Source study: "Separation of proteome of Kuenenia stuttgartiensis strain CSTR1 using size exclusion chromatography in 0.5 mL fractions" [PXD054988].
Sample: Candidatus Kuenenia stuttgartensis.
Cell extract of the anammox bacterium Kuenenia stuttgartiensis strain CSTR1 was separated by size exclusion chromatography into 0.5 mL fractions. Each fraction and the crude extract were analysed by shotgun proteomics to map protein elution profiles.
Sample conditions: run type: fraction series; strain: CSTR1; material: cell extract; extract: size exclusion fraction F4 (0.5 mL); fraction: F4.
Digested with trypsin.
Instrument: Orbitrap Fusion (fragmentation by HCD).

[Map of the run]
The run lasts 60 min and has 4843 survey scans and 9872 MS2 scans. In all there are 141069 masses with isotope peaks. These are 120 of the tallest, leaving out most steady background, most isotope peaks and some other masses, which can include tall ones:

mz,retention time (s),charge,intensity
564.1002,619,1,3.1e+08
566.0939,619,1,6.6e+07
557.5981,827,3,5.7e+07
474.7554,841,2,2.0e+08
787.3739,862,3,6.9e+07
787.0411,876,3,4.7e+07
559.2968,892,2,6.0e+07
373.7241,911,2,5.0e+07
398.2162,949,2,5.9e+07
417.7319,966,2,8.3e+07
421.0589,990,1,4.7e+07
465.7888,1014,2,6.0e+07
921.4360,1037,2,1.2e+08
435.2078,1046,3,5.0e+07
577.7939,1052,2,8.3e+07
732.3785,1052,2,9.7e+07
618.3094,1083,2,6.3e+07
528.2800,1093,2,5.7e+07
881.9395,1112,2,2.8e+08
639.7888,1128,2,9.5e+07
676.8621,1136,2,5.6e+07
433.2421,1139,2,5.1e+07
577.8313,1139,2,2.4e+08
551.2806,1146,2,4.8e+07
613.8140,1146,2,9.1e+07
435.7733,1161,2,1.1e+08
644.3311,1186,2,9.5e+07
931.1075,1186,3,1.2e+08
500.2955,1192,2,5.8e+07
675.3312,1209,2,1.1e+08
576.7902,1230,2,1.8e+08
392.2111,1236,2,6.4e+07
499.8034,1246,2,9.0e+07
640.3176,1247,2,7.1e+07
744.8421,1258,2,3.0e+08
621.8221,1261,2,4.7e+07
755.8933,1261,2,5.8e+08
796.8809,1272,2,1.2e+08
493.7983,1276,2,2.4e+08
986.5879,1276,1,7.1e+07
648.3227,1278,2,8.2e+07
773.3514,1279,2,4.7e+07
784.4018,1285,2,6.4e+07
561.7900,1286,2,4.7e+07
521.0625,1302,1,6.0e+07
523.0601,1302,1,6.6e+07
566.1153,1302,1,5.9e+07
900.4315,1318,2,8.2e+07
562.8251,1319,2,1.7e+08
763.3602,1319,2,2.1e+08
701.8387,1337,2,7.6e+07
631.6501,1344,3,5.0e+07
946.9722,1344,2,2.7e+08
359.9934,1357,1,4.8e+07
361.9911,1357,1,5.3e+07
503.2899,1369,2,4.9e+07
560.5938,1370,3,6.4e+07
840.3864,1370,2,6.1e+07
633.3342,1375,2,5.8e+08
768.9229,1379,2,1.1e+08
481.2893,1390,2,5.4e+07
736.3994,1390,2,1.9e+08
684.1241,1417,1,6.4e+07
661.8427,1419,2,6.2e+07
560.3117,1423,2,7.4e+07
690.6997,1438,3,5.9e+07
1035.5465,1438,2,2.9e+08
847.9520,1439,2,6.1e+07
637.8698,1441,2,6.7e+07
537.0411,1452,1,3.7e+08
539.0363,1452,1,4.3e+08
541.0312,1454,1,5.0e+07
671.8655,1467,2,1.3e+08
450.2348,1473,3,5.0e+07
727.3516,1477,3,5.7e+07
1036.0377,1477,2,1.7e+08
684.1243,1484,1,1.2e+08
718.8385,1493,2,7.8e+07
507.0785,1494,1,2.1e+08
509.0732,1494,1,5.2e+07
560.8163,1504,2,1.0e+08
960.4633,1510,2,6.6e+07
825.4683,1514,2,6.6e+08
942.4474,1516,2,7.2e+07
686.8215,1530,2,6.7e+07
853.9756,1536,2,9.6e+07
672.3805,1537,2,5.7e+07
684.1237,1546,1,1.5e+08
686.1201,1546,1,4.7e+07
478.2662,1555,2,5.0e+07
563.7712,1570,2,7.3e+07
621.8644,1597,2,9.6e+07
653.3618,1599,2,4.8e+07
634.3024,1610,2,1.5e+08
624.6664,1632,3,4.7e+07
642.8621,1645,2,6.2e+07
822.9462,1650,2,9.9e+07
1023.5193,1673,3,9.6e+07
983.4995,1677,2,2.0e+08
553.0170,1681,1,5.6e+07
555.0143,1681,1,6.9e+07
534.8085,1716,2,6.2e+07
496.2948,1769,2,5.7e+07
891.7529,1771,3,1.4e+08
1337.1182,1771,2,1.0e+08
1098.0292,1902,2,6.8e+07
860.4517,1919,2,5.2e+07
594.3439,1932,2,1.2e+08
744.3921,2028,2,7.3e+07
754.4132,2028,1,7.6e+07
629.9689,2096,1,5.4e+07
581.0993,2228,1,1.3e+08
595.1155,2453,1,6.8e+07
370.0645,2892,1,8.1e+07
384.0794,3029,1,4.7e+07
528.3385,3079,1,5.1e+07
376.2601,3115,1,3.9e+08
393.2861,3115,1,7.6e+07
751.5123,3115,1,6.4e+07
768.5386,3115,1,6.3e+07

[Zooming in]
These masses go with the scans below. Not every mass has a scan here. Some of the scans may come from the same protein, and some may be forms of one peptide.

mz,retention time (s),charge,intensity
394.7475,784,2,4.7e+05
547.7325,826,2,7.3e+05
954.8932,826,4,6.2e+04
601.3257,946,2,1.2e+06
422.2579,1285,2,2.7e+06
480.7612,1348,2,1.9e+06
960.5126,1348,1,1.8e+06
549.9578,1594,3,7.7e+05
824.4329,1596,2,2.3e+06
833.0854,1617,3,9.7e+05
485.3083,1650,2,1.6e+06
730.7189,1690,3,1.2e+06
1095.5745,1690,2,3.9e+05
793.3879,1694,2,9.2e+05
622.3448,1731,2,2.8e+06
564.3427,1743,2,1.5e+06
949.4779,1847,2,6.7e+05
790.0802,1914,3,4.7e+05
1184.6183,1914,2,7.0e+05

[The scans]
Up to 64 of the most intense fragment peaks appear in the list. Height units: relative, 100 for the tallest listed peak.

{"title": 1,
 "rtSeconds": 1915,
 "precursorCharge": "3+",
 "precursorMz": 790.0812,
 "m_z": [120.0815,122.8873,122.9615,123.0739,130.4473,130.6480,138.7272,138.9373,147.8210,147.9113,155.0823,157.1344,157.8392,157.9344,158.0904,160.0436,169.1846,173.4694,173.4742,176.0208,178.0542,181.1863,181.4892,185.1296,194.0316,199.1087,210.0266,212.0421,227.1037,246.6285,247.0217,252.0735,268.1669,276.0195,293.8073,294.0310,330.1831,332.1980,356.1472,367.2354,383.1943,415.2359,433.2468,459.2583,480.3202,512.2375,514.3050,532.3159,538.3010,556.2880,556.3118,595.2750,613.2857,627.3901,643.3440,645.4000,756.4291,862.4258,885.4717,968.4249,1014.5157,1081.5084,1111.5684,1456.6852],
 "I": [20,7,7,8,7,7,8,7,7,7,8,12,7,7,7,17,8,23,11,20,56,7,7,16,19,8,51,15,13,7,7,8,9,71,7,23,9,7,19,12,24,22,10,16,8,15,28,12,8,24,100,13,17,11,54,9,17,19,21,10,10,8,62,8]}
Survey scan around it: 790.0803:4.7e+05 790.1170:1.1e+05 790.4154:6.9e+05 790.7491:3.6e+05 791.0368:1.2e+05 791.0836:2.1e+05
Possible identities:
1) ALFTVLPGIDETPEEISPPNTK, secure, 98%
Protein: Ion-translocating oxidoreductase complex subunit G (rnfG, Q1Q5X3, Kuenenia stuttgartiensis)
Identified fragments: 120.0815 (imm(F)); 155.0823 (internal PG); 157.1344 (a2); 185.1296 (b2); 199.1087 (internal TP); 227.1037 (internal PE); 268.1669 (internal LPG); 332.1980 (b3); 356.1472 (internal PEE); 367.2354 (internal VLPG); 383.1943 (internal PGID); 415.2359 (b4-H2O); 433.2468 (b4); 459.2583 (y4); 512.2375 (internal PGIDE); 514.3050 (b5-H2O); 532.3159 (b5); 538.3010 (y5-H2O); 556.2880 (y10(2+)); 556.3118 (y5); 613.2857 (internal PGIDET); 627.3901 (b6-H2O); 643.3440 (y6); 645.4000 (b6); 756.4291 (y7); 862.4258 (y16(2+)); 885.4717 (y8); 1014.5157 (y9); 1111.5684 (y10); 1456.6852 (y13)

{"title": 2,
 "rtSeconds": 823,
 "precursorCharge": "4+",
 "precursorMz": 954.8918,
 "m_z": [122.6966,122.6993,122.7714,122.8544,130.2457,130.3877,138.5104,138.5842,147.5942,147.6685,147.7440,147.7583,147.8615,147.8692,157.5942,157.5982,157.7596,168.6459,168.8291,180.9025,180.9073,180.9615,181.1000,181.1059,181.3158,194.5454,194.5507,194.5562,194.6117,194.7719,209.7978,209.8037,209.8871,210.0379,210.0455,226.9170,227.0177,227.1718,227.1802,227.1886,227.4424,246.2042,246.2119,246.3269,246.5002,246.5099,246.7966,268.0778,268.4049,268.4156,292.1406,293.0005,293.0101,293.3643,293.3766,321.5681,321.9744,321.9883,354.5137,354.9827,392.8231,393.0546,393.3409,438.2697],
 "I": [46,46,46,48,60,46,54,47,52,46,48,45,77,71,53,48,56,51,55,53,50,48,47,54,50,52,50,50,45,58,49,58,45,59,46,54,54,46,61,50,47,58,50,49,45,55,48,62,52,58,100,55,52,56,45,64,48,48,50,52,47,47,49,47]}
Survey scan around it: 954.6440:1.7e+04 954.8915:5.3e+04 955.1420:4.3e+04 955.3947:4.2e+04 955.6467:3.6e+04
Possible identities: none found

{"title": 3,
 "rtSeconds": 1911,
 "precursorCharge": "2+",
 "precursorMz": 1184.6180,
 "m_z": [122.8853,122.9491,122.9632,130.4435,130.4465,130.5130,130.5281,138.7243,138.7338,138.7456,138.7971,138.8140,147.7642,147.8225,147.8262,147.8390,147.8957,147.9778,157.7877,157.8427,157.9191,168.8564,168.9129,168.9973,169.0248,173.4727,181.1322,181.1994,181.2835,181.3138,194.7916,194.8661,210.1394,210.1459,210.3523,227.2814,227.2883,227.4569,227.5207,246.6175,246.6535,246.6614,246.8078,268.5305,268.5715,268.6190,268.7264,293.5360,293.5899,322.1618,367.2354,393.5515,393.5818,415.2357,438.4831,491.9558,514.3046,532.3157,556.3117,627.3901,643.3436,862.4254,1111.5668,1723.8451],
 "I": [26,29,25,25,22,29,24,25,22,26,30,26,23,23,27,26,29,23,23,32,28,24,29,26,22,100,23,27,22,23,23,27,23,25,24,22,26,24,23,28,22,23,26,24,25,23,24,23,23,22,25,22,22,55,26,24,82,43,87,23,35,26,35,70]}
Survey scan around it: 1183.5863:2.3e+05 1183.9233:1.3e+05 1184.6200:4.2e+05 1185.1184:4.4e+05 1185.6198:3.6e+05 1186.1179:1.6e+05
The same neutral mass as scan 1, at another charge and at about the same time. The peaks in common include that scan's b5, y5, y6, y10 and y16(2+).
Possible identities:
1) ALFTVLPGIDETPEEISPPNTK, uncertain, 60%
Protein: Ion-translocating oxidoreductase complex subunit G (rnfG, Q1Q5X3, Kuenenia stuttgartiensis), if the peptide is right
Identified fragments: 367.2354 (internal VLPG); 415.2357 (b4-H2O); 514.3046 (b5-H2O); 532.3157 (b5); 556.3117 (y5); 627.3901 (b6-H2O); 643.3436 (y6); 862.4254 (y16(2+)); 1111.5668 (y10); 1723.8451 (y16)

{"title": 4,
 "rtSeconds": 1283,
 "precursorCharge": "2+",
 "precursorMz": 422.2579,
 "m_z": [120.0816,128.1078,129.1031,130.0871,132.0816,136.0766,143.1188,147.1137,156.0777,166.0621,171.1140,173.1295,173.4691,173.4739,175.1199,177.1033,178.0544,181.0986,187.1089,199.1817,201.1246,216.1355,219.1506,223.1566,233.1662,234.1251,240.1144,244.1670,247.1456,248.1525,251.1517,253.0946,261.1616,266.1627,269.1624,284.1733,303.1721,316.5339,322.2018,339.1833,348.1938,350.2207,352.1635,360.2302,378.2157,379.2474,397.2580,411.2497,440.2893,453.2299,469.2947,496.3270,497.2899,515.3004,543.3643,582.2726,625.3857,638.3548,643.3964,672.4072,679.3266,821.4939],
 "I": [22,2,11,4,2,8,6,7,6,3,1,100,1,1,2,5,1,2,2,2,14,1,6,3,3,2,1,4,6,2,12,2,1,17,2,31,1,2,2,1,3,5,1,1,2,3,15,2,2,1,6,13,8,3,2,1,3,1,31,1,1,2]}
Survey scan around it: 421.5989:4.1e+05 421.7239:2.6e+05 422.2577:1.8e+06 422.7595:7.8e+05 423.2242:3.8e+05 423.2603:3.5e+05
Possible identities:
1) SLFVIHK, secure, 99%
Protein: Protein translocase subunit SecE (secE, Q1Q134, Kuenenia stuttgartiensis)
Identified fragments: 120.0816 (imm(F)); 129.1031 (y1-H2O); 130.0871 (y1-NH3); 147.1137 (y1); 173.1295 (a2); 201.1246 (b2); 219.1506 (internal FV-CO); 223.1566 (internal IH-CO); 233.1662 (internal LF-CO); 247.1456 (internal FV); 251.1517 (internal IH); 261.1616 (internal LF); 266.1627 (y2-H2O); 284.1733 (y2); 322.2018 (y5(2+)); 348.1938 (b3); 350.2207 (internal VIH); 360.2302 (internal LFV); 379.2474 (y3-H2O); 397.2580 (y3); 496.3270 (y4); 497.2899 (internal FVIH); 643.3964 (y5)

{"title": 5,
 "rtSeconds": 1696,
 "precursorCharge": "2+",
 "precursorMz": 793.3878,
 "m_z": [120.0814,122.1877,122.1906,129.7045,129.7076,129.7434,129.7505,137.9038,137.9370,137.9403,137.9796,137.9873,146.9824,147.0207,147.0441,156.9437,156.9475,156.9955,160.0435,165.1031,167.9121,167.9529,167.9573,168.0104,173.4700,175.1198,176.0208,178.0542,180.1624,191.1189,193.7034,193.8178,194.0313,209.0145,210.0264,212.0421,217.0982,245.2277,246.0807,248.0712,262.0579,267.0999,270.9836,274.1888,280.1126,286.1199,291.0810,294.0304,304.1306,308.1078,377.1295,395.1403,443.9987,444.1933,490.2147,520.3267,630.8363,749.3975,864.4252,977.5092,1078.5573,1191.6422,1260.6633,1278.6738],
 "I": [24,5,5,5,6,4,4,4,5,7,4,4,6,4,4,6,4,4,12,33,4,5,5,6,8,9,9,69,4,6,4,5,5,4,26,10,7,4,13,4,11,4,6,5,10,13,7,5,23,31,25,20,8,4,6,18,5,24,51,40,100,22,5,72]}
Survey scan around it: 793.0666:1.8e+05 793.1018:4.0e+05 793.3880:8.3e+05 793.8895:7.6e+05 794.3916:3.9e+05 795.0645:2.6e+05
Possible identities:
1) FC(+57.02)SITIDNDFVVR, secure, 99%
Protein: Putative septation protein SpoVG (spoVG, Q1PZC8, Kuenenia stuttgartiensis)
Identified fragments: 120.0814 (imm(F)); 175.1198 (y1); 248.0712 (internal C(+57.02)S); 274.1888 (y2); 280.1126 (a2); 308.1078 (b2); 377.1295 (b3-H2O); 395.1403 (b3); 490.2147 (b4-H2O); 520.3267 (y4); 630.8363 (y11-H2O(2+)); 749.3975 (y6); 864.4252 (y7); 977.5092 (y8); 1078.5573 (y9); 1191.6422 (y10); 1260.6633 (y11-H2O); 1278.6738 (y11)

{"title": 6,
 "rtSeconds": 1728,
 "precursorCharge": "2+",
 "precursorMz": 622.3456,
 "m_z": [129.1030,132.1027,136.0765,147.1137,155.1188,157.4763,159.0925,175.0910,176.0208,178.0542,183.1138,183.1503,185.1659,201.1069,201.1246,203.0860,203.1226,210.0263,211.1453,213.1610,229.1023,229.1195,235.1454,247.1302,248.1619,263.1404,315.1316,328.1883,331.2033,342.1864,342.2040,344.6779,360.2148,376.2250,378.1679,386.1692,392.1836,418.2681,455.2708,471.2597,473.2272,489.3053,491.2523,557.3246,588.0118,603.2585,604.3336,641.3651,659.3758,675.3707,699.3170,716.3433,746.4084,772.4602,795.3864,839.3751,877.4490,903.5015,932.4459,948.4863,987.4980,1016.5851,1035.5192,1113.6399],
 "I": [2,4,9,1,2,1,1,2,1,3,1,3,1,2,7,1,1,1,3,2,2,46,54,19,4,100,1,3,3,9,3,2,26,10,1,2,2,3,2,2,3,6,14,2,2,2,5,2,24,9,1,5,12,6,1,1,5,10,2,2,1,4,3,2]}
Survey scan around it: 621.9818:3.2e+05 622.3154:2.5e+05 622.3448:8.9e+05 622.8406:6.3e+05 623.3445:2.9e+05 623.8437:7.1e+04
Possible identities: unknown
A peptide near this m/z would explain some peaks: MPIMIPGLGSTK/2 at m/z 622.84, with 147.1137 (y1); 229.1023 (b2); 248.1619 (y2); 342.1864 (b3); 473.2272 (b4); 659.3758 (y7); 772.4602 (y8); 903.5015 (y9); 1016.5851 (y10); 1113.6399 (y11)

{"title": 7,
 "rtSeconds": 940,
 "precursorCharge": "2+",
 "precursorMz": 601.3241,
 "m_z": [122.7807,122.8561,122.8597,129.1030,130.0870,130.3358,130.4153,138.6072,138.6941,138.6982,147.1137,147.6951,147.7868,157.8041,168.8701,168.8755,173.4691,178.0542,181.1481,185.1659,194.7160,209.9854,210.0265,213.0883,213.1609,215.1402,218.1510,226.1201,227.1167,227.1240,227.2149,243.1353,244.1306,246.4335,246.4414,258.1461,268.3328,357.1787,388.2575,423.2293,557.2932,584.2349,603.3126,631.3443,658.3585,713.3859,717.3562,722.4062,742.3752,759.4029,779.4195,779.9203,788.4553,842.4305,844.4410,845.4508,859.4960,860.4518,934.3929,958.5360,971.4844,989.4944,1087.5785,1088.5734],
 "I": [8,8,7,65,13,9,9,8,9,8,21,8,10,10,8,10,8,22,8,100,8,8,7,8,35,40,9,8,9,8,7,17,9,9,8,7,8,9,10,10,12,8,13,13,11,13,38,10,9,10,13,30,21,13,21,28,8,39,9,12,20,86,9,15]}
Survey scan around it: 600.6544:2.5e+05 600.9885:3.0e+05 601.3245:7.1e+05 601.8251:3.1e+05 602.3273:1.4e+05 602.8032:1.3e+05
Possible identities:
1) LVETQNELQK, secure, 99%
Protein: Protein translocase subunit SecE (secE, Q1Q134, Kuenenia stuttgartiensis)
Identified fragments: 129.1030 (y1-H2O); 130.0870 (y1-NH3); 147.1137 (y1); 185.1659 (a2); 213.1609 (b2); 258.1461 (y2-NH3); 357.1787 (internal NEL); 388.2575 (y3); 631.3443 (y5); 742.3752 (y6-NH3); 759.4029 (y6); 860.4518 (y7); 971.4844 (y8-H2O); 989.4944 (y8); 1088.5734 (y9)

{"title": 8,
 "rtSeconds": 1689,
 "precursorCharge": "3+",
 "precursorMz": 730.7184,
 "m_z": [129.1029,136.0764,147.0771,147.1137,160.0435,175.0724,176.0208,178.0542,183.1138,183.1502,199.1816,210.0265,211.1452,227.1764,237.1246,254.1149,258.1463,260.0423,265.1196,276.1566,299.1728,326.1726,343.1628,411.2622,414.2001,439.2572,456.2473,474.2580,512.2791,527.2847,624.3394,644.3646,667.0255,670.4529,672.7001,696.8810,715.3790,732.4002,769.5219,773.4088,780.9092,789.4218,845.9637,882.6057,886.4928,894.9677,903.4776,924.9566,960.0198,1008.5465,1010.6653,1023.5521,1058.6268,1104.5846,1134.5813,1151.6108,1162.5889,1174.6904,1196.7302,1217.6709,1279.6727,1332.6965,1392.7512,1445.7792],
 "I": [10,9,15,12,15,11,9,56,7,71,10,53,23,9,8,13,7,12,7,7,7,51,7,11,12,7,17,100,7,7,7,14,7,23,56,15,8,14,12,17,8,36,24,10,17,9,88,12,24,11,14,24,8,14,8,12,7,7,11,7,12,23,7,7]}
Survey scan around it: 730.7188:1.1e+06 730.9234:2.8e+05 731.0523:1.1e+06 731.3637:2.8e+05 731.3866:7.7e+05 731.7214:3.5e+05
Possible identities:
1) SSPIDINALQQHLEGIPTEK, secure, 99%
Protein: Uncharacterized protein (KsCSTR_33870, Q1Q4A6, Kuenenia stuttgartiensis)
Identified fragments: 129.1029 (y1-H2O); 147.0771 (a2); 147.1137 (y1); 175.0724 (b2); 183.1502 (internal PI-CO); 211.1452 (internal PI); 254.1149 (b3-H2O); 258.1463 (y2-H2O); 276.1566 (y2); 299.1728 (internal INA); 326.1726 (internal PID); 343.1628 (internal DIN); 414.2001 (internal DINA); 439.2572 (internal PIDI); 456.2473 (y4-H2O); 474.2580 (y4); 512.2791 (y9(2+)); 624.3394 (internal PIDINA); 644.3646 (y6); 672.7001 (y18(3+)); 696.8810 (y12(2+)); 732.4002 (y13(2+)); 773.4088 (y7); 780.9092 (y14-NH3(2+)); 789.4218 (y14(2+)); 845.9637 (y15(2+)); 886.4928 (y8); 894.9677 (y16-NH3(2+)); 903.4776 (y16(2+)); 960.0198 (y17(2+)); 1008.5465 (y18(2+)); 1023.5521 (y9); 1134.5813 (y10-NH3); 1151.6108 (y10); 1279.6727 (y11); 1392.7512 (y12); 1445.7792 (y13-H2O)

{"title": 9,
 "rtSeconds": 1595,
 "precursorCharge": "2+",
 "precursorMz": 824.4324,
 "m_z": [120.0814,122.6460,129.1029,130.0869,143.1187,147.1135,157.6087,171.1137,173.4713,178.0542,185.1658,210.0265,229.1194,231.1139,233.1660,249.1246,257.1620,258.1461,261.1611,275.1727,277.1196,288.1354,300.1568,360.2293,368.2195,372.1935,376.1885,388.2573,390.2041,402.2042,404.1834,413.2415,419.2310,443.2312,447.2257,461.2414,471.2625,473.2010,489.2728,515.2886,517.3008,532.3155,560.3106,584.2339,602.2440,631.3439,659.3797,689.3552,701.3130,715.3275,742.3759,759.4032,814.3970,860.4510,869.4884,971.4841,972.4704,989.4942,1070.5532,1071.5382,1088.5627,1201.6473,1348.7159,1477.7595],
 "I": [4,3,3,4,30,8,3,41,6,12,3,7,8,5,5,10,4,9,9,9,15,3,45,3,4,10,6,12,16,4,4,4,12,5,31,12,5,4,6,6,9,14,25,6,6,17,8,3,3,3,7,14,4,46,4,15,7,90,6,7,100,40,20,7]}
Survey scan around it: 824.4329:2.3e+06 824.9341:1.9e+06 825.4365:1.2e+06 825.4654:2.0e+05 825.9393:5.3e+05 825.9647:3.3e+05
Compared with scan 7, the neutral mass is about 446.22 Da heavier. The peaks in common include that scan's y1, y3, y5, y6, y7, y8 and y9. Shifted by that mass: that scan's b2 to 659.3797 (b6 here).
Possible identities:
1) AVEFLVETQNELQK, secure, 99%
Protein: Protein translocase subunit SecE (secE, Q1Q134, Kuenenia stuttgartiensis)
Identified fragments: 120.0814 (imm(F)); 129.1029 (y1-H2O); 130.0869 (y1-NH3); 143.1187 (a2); 147.1135 (y1); 171.1137 (b2); 229.1194 (internal VE); 233.1660 (internal FL-CO); 249.1246 (internal EF-CO); 257.1620 (y2-H2O); 258.1461 (y2-NH3); 261.1611 (internal FL); 275.1727 (y2); 277.1196 (internal EF); 300.1568 (b3); 360.2293 (internal FLV); 372.1935 (internal EFL-H2O); 376.1885 (internal VEF); 388.2573 (y3); 390.2041 (internal EFL); 419.2310 (a4); 447.2257 (b4); 473.2010 (internal ETQN); 489.2728 (internal VEFL); 517.3008 (y4); 532.3155 (a5); 560.3106 (b5); 631.3439 (y5); 659.3797 (b6); 742.3759 (y6-NH3); 759.4032 (y6); 860.4510 (y7); 971.4841 (y8-H2O); 972.4704 (y8-NH3); 989.4942 (y8); 1070.5532 (y9-H2O); 1071.5382 (y9-NH3); 1088.5627 (y9); 1201.6473 (y10); 1348.7159 (y11); 1477.7595 (y12)

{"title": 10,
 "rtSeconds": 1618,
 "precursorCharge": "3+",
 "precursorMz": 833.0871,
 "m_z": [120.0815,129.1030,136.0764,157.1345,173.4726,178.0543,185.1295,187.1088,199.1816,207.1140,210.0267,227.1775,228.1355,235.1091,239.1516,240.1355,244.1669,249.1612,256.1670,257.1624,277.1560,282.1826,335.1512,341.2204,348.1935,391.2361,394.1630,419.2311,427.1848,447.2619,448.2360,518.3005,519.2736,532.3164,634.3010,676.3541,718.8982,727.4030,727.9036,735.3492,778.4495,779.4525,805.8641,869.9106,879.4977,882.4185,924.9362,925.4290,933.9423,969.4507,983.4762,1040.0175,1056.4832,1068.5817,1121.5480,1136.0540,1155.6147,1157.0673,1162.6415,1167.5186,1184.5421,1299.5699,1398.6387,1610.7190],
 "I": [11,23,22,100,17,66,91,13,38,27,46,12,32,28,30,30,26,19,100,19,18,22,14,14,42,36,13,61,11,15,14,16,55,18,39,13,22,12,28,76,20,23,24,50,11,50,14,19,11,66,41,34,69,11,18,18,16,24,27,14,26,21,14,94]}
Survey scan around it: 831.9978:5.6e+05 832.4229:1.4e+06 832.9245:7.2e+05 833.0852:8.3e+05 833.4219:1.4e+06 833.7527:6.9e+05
Possible identities:
1) AIAYIVQKPDVDQSSFTDALC(+57.02)R, secure, 99%
Protein: NYN domain-containing protein (KsCSTR_32140, Q1Q4R9, Kuenenia stuttgartiensis)
Identified fragments: 120.0815 (imm(F)); 136.0764 (imm(Y)); 157.1345 (a2); 185.1295 (b2); 207.1140 (internal AY-CO); 228.1355 (internal VQ); 235.1091 (internal AY); 249.1612 (internal YI-CO); 256.1670 (b3); 257.1624 (internal QK); 277.1560 (internal YI); 335.1512 (y2); 341.2204 (internal IVQ); 348.1935 (internal IAY); 391.2361 (a4); 419.2311 (b4); 427.1848 (internal PDVD); 447.2619 (internal AYIV); 448.2360 (y3); 519.2736 (y4); 532.3164 (b5); 634.3010 (y5); 735.3492 (y6); 805.8641 (y14(2+)); 869.9106 (y15(2+)); 882.4185 (y7); 924.9362 (y16-H2O(2+)); 925.4290 (y16-NH3(2+)); 933.9423 (y16(2+)); 969.4507 (y8); 983.4762 (y17(2+)); 1040.0175 (y18(2+)); 1056.4832 (y9); 1121.5480 (y19(2+)); 1157.0673 (y20(2+)); 1167.5186 (y10-NH3); 1184.5421 (y10); 1299.5699 (y11); 1398.6387 (y12); 1610.7190 (y14)

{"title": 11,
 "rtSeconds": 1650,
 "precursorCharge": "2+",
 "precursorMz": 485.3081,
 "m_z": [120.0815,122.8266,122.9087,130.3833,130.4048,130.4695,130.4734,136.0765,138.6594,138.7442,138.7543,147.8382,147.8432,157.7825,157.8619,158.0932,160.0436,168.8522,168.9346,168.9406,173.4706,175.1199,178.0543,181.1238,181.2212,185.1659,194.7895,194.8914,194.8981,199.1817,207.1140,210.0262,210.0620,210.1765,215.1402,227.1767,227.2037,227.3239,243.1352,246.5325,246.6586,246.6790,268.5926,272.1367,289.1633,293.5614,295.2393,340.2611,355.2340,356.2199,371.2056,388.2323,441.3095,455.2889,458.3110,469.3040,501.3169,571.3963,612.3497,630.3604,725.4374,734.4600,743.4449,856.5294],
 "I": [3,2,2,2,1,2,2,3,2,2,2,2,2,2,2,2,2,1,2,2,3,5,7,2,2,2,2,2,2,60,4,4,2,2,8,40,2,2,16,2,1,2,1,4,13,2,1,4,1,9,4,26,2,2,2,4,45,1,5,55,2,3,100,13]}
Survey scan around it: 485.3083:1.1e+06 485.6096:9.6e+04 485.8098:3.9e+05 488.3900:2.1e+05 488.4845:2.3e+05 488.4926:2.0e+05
Possible identities:
1) LLLEIVGGR, secure, 99%
Protein: NYN domain-containing protein (KsCSTR_32140, Q1Q4R9, Kuenenia stuttgartiensis)
Identified fragments: 158.0932 (y1-NH3); 175.1199 (y1); 199.1817 (a2); 215.1402 (internal LE-CO); 227.1767 (b2); 243.1352 (internal LE); 272.1367 (y3-NH3); 289.1633 (y3); 340.2611 (b3); 356.2199 (internal LLE); 371.2056 (y4-NH3); 388.2323 (y4); 441.3095 (a4); 455.2889 (internal LEIV); 469.3040 (b4); 501.3169 (y5); 612.3497 (y6-H2O); 630.3604 (y6); 725.4374 (y7-H2O); 743.4449 (y7); 856.5294 (y8)

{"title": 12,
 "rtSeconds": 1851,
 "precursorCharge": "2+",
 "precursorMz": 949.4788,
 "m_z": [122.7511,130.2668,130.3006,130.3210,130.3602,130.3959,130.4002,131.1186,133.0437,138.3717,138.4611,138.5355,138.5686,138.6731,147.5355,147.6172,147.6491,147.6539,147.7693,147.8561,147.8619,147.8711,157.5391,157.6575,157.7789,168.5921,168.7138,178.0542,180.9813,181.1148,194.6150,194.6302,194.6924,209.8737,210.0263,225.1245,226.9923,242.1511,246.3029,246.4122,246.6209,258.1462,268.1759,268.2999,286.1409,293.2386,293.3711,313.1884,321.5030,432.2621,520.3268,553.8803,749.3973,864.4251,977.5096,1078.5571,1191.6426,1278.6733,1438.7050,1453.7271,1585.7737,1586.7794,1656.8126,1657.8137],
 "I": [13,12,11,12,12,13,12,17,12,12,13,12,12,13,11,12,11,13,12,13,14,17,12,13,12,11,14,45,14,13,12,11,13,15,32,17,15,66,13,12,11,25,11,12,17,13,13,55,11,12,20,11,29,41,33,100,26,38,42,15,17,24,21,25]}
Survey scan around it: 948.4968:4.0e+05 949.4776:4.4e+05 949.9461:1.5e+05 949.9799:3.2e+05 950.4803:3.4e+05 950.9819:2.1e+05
Against scan 5, the neutral mass is about 312.18 Da heavier. Shared peaks include scan 5's y4, y6, y7, y8, y9, y10 and y11.
Possible identities:
1) LQAFC(+57.02)SITIDNDFVVR, secure, 99%
Protein: Putative septation protein SpoVG (spoVG, Q1PZC8, Kuenenia stuttgartiensis)
Identified fragments: 133.0437 (imm(C(cam))); 225.1245 (b2-NH3); 242.1511 (b2); 313.1884 (b3); 520.3268 (y4); 749.3973 (y6); 864.4251 (y7); 977.5096 (y8); 1078.5571 (y9); 1191.6426 (y10); 1278.6733 (y11); 1438.7050 (y12); 1585.7737 (y13); 1586.7794 (y13 iso1); 1656.8126 (y14); 1657.8137 (y14 iso1)

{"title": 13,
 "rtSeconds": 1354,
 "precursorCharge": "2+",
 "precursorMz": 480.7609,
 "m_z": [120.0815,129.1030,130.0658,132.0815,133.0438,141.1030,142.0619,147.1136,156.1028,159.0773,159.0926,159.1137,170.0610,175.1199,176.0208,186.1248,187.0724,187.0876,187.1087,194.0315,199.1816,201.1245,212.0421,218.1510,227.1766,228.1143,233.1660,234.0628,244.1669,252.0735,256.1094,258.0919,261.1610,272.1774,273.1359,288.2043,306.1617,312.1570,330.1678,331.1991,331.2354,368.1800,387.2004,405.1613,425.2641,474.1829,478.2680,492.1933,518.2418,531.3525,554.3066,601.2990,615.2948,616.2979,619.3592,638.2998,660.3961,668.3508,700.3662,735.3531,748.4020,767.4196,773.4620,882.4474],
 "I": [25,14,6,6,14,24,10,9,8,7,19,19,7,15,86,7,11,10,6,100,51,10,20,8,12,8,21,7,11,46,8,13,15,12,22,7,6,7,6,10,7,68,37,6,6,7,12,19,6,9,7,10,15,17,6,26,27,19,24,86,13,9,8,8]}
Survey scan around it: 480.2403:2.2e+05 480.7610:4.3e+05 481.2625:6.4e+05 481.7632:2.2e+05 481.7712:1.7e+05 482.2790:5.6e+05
Possible identities:
1) LFVVDPDR, probable, 90%
Protein: histidine kinase (KsCSTR_36060, A0A6G7GTZ7, Kuenenia stuttgartiensis)
Identified fragments: 120.0815 (imm(F)); 175.1199 (y1); 233.1660 (a2); 261.1610 (b2); 387.2004 (y3); 601.2990 (y5); 700.3662 (y6)
Looks chimeric with: LLPC(+57.02)FSPK/2 at m/z 481.26, with 147.1136 (y1); 227.1766 (b2); 244.1669 (y2); 331.1991 (y3); 478.2680 (y4); 638.2998 (y5); 735.3531 (y6)

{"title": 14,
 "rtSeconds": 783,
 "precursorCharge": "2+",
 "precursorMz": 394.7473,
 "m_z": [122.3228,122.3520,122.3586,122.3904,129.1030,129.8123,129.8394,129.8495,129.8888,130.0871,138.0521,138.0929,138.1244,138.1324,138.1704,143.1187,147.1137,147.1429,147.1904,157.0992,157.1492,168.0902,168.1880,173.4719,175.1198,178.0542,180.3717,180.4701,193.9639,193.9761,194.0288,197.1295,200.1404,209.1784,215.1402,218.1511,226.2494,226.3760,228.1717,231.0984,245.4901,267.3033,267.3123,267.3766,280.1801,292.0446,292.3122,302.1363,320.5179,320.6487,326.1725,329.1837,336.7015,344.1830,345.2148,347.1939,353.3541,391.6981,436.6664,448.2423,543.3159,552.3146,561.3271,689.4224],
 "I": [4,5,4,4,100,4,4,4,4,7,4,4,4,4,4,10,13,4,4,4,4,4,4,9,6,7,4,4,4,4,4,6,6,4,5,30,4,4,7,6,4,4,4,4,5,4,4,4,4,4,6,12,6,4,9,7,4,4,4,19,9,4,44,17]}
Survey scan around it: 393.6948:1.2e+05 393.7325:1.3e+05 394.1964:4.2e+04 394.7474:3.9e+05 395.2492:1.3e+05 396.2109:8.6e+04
Possible identities:
1) VKLTEAK, secure, 98%
Protein: Putative septation protein SpoVG (spoVG, Q1PZC8, Kuenenia stuttgartiensis)
Identified fragments: 129.1030 (y1-H2O); 130.0871 (y1-NH3); 147.1137 (y1); 200.1404 (y2-H2O); 218.1511 (y2); 228.1717 (b2); 302.1363 (internal TEA); 326.1725 (internal LTE-H2O); 329.1837 (y3-H2O); 336.7015 (y6-NH3(2+)); 344.1830 (internal LTE); 345.2148 (y6(2+)); 347.1939 (y3); 448.2423 (y4); 543.3159 (y5-H2O); 561.3271 (y5); 689.4224 (y6)

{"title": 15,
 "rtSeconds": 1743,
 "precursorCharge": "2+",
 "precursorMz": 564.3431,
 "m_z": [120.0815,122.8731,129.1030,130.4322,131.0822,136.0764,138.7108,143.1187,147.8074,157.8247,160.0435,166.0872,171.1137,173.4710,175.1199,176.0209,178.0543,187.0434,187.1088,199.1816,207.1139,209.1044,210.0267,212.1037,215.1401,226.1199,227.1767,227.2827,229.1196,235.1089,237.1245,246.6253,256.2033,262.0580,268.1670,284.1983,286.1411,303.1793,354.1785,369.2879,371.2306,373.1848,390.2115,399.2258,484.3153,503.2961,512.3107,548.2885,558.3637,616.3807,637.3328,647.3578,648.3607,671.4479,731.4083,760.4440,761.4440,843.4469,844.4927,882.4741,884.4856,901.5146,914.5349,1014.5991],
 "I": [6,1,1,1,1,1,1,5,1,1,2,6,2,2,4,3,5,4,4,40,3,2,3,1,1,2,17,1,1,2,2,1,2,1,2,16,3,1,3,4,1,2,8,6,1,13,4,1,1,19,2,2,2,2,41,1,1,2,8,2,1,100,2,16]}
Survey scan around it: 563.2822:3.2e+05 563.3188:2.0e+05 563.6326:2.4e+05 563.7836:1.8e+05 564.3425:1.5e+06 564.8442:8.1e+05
Possible identities:
1) ILGIDIISQR, secure, 99%
Protein: Ion-translocating oxidoreductase complex subunit G (rnfG, Q1Q5X3, Kuenenia stuttgartiensis)
Identified fragments: 143.1187 (internal LG-CO); 171.1137 (internal LG); 175.1199 (y1); 199.1816 (a2); 227.1767 (b2); 229.1196 (internal ID); 256.2033 (a3); 284.1983 (b3); 286.1411 (internal GID); 303.1793 (y2); 373.1848 (y3-NH3); 390.2115 (y3); 399.2258 (internal LGID); 484.3153 (a5); 503.2961 (y4); 512.3107 (b5); 616.3807 (y5); 731.4083 (y6); 844.4927 (y7); 884.4856 (y8-NH3); 901.5146 (y8); 1014.5991 (y9)

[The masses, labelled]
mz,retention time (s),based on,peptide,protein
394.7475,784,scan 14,VKLTEAK,spoVG
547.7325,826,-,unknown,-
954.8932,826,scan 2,unknown,-
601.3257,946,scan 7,LVETQNELQK,secE
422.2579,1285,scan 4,SLFVIHK,secE
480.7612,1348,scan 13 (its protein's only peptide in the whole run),LFVVDPDR,histidine kinase (A0A6G7GTZ7) (rests on one peptide)
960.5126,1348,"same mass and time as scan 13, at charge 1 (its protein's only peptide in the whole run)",LFVVDPDR,histidine kinase (A0A6G7GTZ7) (rests on one peptide)
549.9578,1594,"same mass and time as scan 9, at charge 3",AVEFLVETQNELQK,secE
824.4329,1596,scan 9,AVEFLVETQNELQK,secE
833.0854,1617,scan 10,AIAYIVQKPDVDQSSFTDALC(+57.02)R,NYN domain-containing protein (Q1Q4R9)
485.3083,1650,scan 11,LLLEIVGGR,NYN domain-containing protein (Q1Q4R9)
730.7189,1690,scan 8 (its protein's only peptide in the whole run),SSPIDINALQQHLEGIPTEK,Uncharacterized protein (Q1Q4A6) (rests on one peptide)
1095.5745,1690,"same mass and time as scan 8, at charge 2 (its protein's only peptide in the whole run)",SSPIDINALQQHLEGIPTEK,Uncharacterized protein (Q1Q4A6) (rests on one peptide)
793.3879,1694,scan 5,FC(+57.02)SITIDNDFVVR,spoVG
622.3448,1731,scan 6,unknown,-
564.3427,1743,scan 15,ILGIDIISQR,rnfG
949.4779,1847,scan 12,LQAFC(+57.02)SITIDNDFVVR,spoVG
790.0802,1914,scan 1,ALFTVLPGIDETPEEISPPNTK,rnfG
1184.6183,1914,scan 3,ALFTVLPGIDETPEEISPPNTK (uncertain),"rnfG, if the peptide is right"

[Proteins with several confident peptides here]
- Scans 1 and 15: 2 peptides of Ion-translocating oxidoreductase complex subunit G (rnfG, Q1Q5X3, Kuenenia stuttgartiensis). These scans cover residues 44-65 and 109-118 of its 243 residues. Scan 3 may belong here too.
- Scans 4, 7 and 9: 3 peptides of Protein translocase subunit SecE (secE, Q1Q134, Kuenenia stuttgartiensis). These scans cover residues 2-8 and 96-109 of its 153 residues.
- Scans 5, 12 and 14: 3 peptides of Putative septation protein SpoVG (spoVG, Q1PZC8, Kuenenia stuttgartiensis). These scans cover residues 10-16 and 20-35 of its 151 residues.
- Scans 10 and 11: 2 peptides of NYN domain-containing protein (KsCSTR_32140, Q1Q4R9, Kuenenia stuttgartiensis). These scans cover residues 39-47 and 52-73 of its 177 residues.